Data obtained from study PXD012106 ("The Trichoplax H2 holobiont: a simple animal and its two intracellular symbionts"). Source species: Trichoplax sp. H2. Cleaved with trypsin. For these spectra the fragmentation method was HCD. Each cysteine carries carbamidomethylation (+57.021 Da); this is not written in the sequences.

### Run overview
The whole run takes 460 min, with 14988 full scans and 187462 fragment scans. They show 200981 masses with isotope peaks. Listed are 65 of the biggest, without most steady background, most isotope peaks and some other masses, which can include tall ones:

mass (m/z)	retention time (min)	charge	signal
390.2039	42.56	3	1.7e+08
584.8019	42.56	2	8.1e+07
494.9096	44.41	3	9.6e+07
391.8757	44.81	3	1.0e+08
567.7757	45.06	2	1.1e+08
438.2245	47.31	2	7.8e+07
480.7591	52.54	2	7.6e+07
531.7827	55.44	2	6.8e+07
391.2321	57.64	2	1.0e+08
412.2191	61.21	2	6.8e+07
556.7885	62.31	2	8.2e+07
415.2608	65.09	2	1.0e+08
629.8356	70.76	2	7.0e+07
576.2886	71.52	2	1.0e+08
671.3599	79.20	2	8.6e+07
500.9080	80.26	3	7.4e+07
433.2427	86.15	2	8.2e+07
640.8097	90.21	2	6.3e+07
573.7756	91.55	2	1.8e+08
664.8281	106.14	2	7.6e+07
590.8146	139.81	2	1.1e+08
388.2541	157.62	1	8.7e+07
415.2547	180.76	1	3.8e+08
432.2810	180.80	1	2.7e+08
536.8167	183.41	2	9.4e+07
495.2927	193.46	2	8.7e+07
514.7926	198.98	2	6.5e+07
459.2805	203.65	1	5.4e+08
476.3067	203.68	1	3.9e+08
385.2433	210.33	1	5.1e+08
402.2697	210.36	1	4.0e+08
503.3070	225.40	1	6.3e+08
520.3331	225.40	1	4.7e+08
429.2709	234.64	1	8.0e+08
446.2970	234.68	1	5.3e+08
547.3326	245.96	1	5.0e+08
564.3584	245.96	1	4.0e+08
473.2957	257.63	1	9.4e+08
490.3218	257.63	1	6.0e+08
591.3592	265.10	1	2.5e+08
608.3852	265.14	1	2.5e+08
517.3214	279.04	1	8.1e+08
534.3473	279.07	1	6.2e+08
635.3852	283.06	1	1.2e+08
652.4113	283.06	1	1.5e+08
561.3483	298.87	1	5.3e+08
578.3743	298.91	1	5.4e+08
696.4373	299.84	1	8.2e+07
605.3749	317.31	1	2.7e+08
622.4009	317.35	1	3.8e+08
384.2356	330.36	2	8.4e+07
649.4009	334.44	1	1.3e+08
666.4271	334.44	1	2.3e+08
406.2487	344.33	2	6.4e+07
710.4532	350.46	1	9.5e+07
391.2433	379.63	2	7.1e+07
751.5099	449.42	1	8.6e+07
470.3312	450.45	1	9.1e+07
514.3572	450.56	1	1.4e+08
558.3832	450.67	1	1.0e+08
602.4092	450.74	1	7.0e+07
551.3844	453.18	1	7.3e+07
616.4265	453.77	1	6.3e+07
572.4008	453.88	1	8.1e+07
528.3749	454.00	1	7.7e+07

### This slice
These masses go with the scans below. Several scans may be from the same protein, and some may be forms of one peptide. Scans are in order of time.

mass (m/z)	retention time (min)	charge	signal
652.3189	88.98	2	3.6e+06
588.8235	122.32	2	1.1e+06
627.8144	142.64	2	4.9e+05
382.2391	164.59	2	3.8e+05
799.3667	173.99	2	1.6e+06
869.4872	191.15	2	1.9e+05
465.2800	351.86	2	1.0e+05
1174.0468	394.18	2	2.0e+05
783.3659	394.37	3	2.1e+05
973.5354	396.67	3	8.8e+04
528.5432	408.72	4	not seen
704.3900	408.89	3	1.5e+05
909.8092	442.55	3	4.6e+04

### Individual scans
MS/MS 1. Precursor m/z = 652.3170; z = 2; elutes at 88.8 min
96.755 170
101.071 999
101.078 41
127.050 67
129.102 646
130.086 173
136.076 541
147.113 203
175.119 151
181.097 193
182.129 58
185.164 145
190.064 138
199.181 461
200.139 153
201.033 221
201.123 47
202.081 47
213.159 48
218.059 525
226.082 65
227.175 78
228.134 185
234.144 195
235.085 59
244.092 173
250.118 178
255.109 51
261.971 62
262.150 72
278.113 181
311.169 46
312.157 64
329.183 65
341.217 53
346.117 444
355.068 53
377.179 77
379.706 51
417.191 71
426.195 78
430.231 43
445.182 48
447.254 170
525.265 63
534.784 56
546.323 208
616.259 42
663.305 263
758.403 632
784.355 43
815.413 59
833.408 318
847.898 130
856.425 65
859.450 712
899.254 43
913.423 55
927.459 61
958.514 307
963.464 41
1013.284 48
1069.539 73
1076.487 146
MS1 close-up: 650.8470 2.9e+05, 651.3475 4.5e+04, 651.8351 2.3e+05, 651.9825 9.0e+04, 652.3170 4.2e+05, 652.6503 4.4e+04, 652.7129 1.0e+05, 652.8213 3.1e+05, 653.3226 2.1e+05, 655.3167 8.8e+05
Leading candidate: GCQVTPDVNVSK (0.99)
From: PH domain-containing protein (TRIADDRAFT_33394, B3SCN6, Trichoplax adhaerens)
Fragment ions: y1 at 147.113, y2 at 234.144, y4 at 447.254, y5 at 546.323, y7 at 758.403, y7++ at 379.706, y8 at 859.450, y8++ at 430.231, y9 at 958.514, b2 at 218.059, b3 at 346.117, b4 at 445.182, y1-H2O at 129.102, y1-NH3 at 130.086, y10-NH3 at 1069.539, y10-H2O++ at 534.784, a2 at 190.064, a4 at 417.191, int(QVT-H2O) at 311.169, int(PDV) at 312.157, int(QVT) at 329.183, int(PDVN) at 426.195, int(PDVNV) at 525.265, Q immonium at 101.071

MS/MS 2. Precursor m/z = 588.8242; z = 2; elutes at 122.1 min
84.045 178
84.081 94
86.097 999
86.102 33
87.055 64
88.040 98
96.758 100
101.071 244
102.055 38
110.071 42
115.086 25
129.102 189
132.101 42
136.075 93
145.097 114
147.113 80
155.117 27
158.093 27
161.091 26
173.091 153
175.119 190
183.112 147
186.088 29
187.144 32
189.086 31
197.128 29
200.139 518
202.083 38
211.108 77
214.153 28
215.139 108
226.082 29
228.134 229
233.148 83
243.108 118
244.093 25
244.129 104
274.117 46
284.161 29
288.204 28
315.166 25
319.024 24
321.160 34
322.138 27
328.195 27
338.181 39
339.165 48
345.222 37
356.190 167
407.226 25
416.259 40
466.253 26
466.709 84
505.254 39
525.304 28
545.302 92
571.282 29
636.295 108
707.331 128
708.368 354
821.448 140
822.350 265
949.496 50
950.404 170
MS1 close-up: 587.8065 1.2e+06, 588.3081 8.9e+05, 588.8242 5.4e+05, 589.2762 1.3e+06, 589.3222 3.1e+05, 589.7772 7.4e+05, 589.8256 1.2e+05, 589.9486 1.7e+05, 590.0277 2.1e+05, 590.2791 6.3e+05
Leading candidate: INQLYEQIR (0.99)
From: PH domain-containing protein (TRIADDRAFT_33394, B3SCN6, Trichoplax adhaerens)
Fragment ions: y1 at 175.119, y2 at 288.204, y3 at 416.259, y4 at 545.302, y5 at 708.368, y6 at 821.448, y7 at 949.496, b2 at 228.134, b3 at 356.190, y1-NH3 at 158.093, y7-H2O++ at 466.253, b2-NH3 at 211.108, b3-H2O at 338.181, b3-NH3 at 339.165, a2 at 200.139, a3 at 328.195, int(NQ) at 243.108, E-H2O immonium at 84.045, L/I immonium at 86.097, N immonium at 87.055, Q immonium at 101.071, E immonium at 102.055, Y immonium at 136.075
Looks chimeric with: NLQDAMCVAR, 2+, precursor 589.28. Ions: y3 at 345.222, y4 at 505.254, y5 at 636.295, y6 at 707.331

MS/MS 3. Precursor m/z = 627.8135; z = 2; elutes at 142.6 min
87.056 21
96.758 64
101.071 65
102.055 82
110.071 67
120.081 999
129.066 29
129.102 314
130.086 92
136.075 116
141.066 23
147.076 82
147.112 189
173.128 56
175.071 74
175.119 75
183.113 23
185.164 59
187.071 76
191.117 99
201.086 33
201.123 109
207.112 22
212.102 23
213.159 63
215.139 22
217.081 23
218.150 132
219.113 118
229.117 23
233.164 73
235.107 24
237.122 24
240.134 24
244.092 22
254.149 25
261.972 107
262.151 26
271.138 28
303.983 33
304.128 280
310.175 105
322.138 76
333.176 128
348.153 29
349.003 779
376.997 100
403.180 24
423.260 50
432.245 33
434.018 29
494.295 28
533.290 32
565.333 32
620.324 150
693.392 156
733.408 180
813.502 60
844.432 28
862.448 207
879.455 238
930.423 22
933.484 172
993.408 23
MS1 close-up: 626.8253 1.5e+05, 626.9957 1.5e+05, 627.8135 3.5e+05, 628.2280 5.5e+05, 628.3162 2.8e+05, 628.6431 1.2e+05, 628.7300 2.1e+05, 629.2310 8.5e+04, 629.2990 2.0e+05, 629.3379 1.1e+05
Leading candidate: SSFAELSTVDAK (0.99)
From: PH domain-containing protein (TRIADDRAFT_33394, B3SCN6, Trichoplax adhaerens)
Fragment ions: y1 at 147.112, y2 at 218.150, y3 at 333.176, y4 at 432.245, y5 at 533.290, y6 at 620.324, y7 at 733.408, y8 at 862.448, y9 at 933.484, b2 at 175.071, b3 at 322.138, y1-H2O at 129.102, y1-NH3 at 130.086, y2-NH3 at 201.123, y8-H2O at 844.432, b3-H2O at 304.128, a2 at 147.076, int(DA) at 187.071, int(FA-CO) at 191.117, int(AE) at 201.086, int(SF-CO) at 207.112, int(FA) at 219.113, int(SF) at 235.107, int(FAE) at 348.153, int(STVD) at 403.180, E immonium at 102.055, F immonium at 120.081

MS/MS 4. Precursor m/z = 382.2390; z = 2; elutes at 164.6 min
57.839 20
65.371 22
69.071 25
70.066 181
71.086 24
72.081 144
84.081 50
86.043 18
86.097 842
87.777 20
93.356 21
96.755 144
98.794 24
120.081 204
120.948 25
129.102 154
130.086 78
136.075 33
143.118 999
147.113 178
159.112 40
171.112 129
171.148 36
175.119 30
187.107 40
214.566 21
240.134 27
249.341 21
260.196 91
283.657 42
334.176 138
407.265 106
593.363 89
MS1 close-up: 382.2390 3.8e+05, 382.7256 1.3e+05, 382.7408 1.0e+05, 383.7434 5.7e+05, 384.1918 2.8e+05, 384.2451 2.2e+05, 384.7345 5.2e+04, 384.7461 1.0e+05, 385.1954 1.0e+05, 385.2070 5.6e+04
Leading candidate: LGSVFLK (0.60)
From: non-specific serine/threonine protein kinase (TRIADDRAFT_54394, B3RRW8, Trichoplax adhaerens), if the peptide is right
Fragment ions: y1 at 147.113, y2 at 260.196, y3 at 407.265, y5 at 593.363, b2 at 171.112, y1-H2O at 129.102, y1-NH3 at 130.086, b3-H2O at 240.134, a2 at 143.118, int(SV-CO) at 159.112, int(SV) at 187.107, int(SVF) at 334.176, V immonium at 72.081, K-NH3 immonium at 84.081, L/I immonium at 86.097, F immonium at 120.081

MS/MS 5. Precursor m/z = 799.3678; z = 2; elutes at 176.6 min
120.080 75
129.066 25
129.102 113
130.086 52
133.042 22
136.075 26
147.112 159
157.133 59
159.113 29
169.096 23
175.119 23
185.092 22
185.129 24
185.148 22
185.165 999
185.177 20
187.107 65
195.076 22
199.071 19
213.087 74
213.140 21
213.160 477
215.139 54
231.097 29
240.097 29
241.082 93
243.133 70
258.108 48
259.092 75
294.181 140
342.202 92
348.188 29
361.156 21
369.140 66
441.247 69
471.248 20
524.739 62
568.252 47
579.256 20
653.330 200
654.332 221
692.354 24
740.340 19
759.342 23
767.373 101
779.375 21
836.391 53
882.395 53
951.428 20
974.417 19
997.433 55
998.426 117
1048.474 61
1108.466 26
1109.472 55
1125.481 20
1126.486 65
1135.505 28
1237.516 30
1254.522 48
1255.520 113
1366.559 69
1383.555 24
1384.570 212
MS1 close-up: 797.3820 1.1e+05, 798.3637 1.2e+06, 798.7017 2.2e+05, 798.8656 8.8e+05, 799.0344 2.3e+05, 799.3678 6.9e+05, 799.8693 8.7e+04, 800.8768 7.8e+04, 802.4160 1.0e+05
Leading candidate: VIMQDECLLM(ox)DSK (0.65)
From: non-specific serine/threonine protein kinase (TRIADDRAFT_54394, B3RRW8, Trichoplax adhaerens), if the peptide is right
Fragment ions: y1 at 147.112, y7 at 882.395, y9 at 1126.486, y10 at 1254.522, b2 at 213.160, y1-H2O at 129.102, y1-NH3 at 130.086, y9-H2O at 1108.466, y10-NH3 at 1237.516, a2 at 185.165, C(cam) immonium at 133.042
Looks chimeric with: VIEEQDDNPDFFK, 2+, precursor 798.36. Ions: y2 at 294.181, b3 at 342.202, y3 at 441.247, y5 at 653.330, y6 at 767.373, y9 at 1125.481

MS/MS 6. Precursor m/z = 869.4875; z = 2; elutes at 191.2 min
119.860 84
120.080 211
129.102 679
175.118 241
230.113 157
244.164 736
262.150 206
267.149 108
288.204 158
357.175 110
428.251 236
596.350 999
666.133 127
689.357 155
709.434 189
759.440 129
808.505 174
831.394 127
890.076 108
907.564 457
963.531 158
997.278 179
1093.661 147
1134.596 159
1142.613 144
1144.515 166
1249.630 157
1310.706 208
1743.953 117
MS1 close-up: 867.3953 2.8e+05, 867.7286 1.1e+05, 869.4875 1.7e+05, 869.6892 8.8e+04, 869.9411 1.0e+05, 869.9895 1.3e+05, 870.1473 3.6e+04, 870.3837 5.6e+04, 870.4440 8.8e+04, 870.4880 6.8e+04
Leading candidate: not identified

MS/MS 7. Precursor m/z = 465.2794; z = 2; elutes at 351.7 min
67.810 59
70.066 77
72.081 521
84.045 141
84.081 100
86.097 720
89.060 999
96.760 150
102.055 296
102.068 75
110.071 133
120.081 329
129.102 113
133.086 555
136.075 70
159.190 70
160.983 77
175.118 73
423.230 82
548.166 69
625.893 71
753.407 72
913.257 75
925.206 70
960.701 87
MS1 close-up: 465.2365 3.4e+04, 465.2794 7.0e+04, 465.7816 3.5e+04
Leading candidate: no reliable match

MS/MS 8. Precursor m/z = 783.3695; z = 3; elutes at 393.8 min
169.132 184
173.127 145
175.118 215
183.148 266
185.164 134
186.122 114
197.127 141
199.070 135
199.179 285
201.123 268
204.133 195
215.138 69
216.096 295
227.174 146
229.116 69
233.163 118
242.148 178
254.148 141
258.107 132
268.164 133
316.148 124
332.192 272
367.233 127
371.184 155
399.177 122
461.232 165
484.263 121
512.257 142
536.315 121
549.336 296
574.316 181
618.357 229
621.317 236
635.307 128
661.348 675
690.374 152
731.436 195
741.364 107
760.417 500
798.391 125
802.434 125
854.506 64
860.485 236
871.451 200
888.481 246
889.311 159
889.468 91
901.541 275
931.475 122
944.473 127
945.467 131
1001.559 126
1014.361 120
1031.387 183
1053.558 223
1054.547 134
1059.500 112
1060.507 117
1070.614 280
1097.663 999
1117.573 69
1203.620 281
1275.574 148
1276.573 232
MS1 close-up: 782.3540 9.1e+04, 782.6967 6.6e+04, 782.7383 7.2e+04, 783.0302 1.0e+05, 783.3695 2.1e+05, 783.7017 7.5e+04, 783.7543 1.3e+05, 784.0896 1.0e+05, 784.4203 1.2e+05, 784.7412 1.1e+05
Leading candidate: SNDNDDIDAALSDLQVSLEGAGK as its M+1 isotope (0.99)
From: PH domain-containing protein (TRIADDRAFT_33394, B3SCN6, Trichoplax adhaerens)
Fragment ions: y2 at 204.133, y4 at 332.192, y5 at 461.232, y6 at 574.316, y7 at 661.348, y8 at 760.417, y9 at 888.481, y10 at 1001.559, y12 at 1203.620, b8 at 889.311, b10 at 1031.387, y2-H2O at 186.122, y9-NH3 at 871.451, b10-NH3 at 1014.361, int(DAA) at 258.107, int(LSD) at 316.148

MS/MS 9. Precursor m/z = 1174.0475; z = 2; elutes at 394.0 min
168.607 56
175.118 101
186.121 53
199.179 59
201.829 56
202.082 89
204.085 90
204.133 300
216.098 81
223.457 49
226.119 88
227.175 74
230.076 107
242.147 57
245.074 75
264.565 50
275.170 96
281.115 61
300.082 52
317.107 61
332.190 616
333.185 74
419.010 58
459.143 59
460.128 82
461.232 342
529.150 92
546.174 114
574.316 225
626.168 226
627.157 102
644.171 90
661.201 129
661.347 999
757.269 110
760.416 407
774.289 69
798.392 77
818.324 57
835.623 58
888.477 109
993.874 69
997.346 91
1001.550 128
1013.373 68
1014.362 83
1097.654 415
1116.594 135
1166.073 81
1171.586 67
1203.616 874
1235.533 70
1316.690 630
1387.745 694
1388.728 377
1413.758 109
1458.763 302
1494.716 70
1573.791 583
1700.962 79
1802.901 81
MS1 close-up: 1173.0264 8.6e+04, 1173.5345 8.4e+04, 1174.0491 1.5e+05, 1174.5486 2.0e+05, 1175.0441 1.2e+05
Leading candidate: SNDNDDIDAALSDLQVSLEGAGK (0.99)
From: PH domain-containing protein (TRIADDRAFT_33394, B3SCN6, Trichoplax adhaerens)
Fragment ions: y2 at 204.133, y3 at 275.170, y4 at 332.190, y5 at 461.232, y6 at 574.316, y7 at 661.347, y8 at 760.416, y9 at 888.477, y10 at 1001.550, y11 at 1116.594, y12 at 1203.616, y13 at 1316.690, y14 at 1387.745, y15 at 1458.763, y16 at 1573.791, b2 at 202.082, b3 at 317.107, b5 at 546.174, b6 at 661.201, b7 at 774.289, y2-H2O at 186.121, b3-NH3 at 300.082, b5-NH3 at 529.150, b6-NH3 at 644.171, b7-NH3 at 757.269, b10-H2O at 1013.373, b10-NH3 at 1014.362, int(ND) at 230.076, int(LQ) at 242.147, int(NDND) at 459.143, int(DNDD) at 460.128

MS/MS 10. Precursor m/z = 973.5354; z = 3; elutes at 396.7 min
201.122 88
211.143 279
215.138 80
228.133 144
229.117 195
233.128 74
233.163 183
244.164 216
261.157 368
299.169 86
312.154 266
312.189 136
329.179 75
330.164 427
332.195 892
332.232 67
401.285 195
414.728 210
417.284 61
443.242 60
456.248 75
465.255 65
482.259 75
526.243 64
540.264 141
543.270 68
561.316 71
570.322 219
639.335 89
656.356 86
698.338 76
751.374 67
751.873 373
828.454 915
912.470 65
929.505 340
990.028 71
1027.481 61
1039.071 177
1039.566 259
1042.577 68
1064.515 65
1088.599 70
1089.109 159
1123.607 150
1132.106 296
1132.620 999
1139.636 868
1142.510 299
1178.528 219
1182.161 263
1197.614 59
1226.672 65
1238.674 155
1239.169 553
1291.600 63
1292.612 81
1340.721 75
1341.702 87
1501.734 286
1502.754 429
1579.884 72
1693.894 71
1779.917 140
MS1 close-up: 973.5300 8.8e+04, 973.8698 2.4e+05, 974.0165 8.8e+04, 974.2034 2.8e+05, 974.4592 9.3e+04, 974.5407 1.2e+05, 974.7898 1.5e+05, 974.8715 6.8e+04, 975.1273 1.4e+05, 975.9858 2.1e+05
Leading candidate: LDTLNVSVVRPEALANSPLTPSQDILR (0.99)
From: PH domain-containing protein (TRIADDRAFT_33394, B3SCN6, Trichoplax adhaerens)
Fragment ions: y3 at 401.285, y7 at 828.454, y7++ at 414.728, y8 at 929.505, y8++ at 465.255, y9 at 1042.577, y10 at 1139.636, y10++ at 570.322, y11 at 1226.672, y12 at 1340.721, y19++ at 1039.071, y20++ at 1088.599, y21++ at 1132.106, y23++ at 1238.674, b2 at 229.117, b3 at 330.164, b4 at 443.242, b6 at 656.356, y8-NH3 at 912.470, y8-H2O++ at 456.248, y10-H2O++ at 561.316, y21-NH3++ at 1123.607, b3-H2O at 312.154, b5-NH3 at 540.264, b6-NH3 at 639.335, a2 at 201.122, int(PL) at 211.143, int(TL) at 215.138, int(LN) at 228.133, int(LAN) at 299.169, int(PLT) at 312.189, int(TLN) at 329.179, int(PEALA) at 482.259, y19++ M+1 at 1039.566, y20++ M+1 at 1089.109

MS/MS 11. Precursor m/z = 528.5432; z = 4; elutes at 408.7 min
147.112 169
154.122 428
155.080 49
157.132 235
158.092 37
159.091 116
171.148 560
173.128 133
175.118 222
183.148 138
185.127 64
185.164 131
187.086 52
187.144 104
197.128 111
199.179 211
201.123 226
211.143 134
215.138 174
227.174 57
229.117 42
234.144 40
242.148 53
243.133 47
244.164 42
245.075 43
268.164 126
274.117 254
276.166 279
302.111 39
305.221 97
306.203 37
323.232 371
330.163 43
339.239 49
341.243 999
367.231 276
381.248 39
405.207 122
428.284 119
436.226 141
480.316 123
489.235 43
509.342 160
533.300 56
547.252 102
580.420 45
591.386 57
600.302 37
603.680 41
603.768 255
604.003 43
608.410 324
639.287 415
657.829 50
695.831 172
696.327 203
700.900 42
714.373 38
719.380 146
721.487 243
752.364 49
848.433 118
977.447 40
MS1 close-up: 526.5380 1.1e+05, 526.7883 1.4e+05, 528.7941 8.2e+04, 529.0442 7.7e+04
Leading candidate: KLPLGVLLANDEEWKETR (0.99)
From: Cytochrome P450 (TRIADDRAFT_53411, B3RP56, Trichoplax adhaerens)
Fragment ions: y1 at 175.118, y2 at 276.166, y3 at 405.207, y4 at 533.300, y5 at 719.380, y7++ at 489.235, y9++ at 603.768, y10++ at 639.287, y11++ at 695.831, y12++ at 752.364, b3 at 339.239, b5 at 509.342, b6 at 608.410, b7 at 721.487, y1-NH3 at 158.092, b6-NH3 at 591.386, int(PLG) at 268.164, int(PLGV) at 367.231, int(LPLG) at 381.248, int(PLGVL) at 480.316, W immonium at 159.091, y11++ M+1 at 696.327

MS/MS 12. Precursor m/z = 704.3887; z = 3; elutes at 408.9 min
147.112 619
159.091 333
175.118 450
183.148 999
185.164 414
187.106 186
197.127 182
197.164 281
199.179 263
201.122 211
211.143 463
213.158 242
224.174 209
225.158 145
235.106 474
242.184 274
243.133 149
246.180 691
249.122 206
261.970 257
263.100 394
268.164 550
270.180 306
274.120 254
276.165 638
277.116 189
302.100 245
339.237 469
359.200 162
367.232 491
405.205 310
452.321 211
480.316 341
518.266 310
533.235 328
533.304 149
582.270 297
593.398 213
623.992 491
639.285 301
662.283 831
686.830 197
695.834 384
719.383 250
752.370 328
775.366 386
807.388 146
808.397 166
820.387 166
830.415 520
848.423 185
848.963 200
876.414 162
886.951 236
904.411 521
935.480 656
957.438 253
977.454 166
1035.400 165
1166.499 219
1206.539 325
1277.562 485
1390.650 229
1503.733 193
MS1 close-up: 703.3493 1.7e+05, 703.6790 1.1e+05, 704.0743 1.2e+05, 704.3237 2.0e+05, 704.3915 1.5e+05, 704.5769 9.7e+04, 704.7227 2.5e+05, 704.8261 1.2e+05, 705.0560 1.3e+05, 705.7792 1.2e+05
The same neutral mass as scan 11, in a different charge state and at about the same time. The peaks in common include that scan's y1, y2, y3, y4, y5, y10++, y11++ and y12++.
Leading candidate: KLPLGVLLANDEEWKETR (0.99)
From: Cytochrome P450 (TRIADDRAFT_53411, B3RP56, Trichoplax adhaerens)
Fragment ions: y1 at 175.118, y2 at 276.165, y3 at 405.205, y4 at 533.304, y5 at 719.383, y6 at 848.423, y7 at 977.454, y9 at 1206.539, y10 at 1277.562, y10++ at 639.285, y11 at 1390.650, y11++ at 695.834, y12 at 1503.733, y12++ at 752.370, y14++ at 830.415, y15++ at 886.951, y16++ at 935.480, y16+++ at 623.992, b2 at 242.184, b3 at 339.237, b4 at 452.321, y11-H2O++ at 686.830, b2-H2O at 224.174, b2-NH3 at 225.158, int(PLG) at 268.164, int(LGV) at 270.180, int(PLGV) at 367.232, int(PLGVL) at 480.316, int(PLGVLL) at 593.398, W immonium at 159.091
Looks chimeric with: FRGGDELEFDFESVDLHVNDMDVK, 4+, precursor 704.07. Ions: y1 at 147.112, y2 at 246.180, b6 at 662.283, b7 at 775.366, b8 at 904.411, y8 at 957.438, b10 at 1166.499

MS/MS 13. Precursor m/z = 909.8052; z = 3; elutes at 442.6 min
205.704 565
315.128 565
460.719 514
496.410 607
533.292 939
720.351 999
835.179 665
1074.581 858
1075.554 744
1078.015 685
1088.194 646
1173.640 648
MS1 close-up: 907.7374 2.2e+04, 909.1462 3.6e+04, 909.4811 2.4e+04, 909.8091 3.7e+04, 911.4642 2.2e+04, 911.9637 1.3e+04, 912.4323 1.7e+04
Leading candidate: NKPSEELLN(deam)EAVDLVEEVIAGLSEK as its M+1 isotope (0.30); N(deam)KPSEELLNEAVDLVEEVIAGLSEK as its M+1 isotope (0.15); NKPSEELLNEAVDLVEEVIAGLSEK as its M+2 isotope (0.15)
A deamidated peptide is hard to tell from a heavier isotope of the unmodified one.
From: non-specific serine/threonine protein kinase (TRIADDRAFT_54394, B3RRW8, Trichoplax adhaerens), if the peptide is right
Fragment ions, taking the likeliest candidate: y5 at 533.292, y10 at 1074.581, y11 at 1173.640

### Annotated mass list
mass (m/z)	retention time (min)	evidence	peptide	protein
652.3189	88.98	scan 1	GCQVTPDVNVSK	PH domain-containing protein (B3SCN6)
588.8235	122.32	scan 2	INQLYEQIR	PH domain-containing protein (B3SCN6)
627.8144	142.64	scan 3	SSFAELSTVDAK	PH domain-containing protein (B3SCN6)
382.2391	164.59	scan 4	LGSVFLK (uncertain)	non-specific serine/threonine protein kinase (B3RRW8), if the peptide is right
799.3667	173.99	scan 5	VIMQDECLLM(ox)DSK (uncertain)	non-specific serine/threonine protein kinase (B3RRW8), if the peptide is right
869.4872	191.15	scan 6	not assigned	-
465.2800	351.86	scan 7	not assigned	-
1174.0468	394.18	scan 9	SNDNDDIDAALSDLQVSLEGAGK	PH domain-containing protein (B3SCN6)
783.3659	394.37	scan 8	SNDNDDIDAALSDLQVSLEGAGK as its M+1 isotope	PH domain-containing protein (B3SCN6)
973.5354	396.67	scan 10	LDTLNVSVVRPEALANSPLTPSQDILR	PH domain-containing protein (B3SCN6)
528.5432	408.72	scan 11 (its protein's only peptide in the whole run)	KLPLGVLLANDEEWKETR	Cytochrome P450 (B3RP56) (rests on one peptide)
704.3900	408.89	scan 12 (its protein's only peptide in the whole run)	KLPLGVLLANDEEWKETR	Cytochrome P450 (B3RP56) (rests on one peptide)
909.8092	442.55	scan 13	NKPSEELLN(deam)EAVDLVEEVIAGLSEK as its M+1 isotope (only a guess)	non-specific serine/threonine protein kinase (B3RRW8), if the peptide is right

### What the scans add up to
- Scans 1, 2, 3, 8, 9 and 10: 5 peptides of PH domain-containing protein (TRIADDRAFT_33394, B3SCN6, Trichoplax adhaerens). These scans cover residues 190-216, 273-281, 320-342, 401-412 and 524-535 of its 669 residues.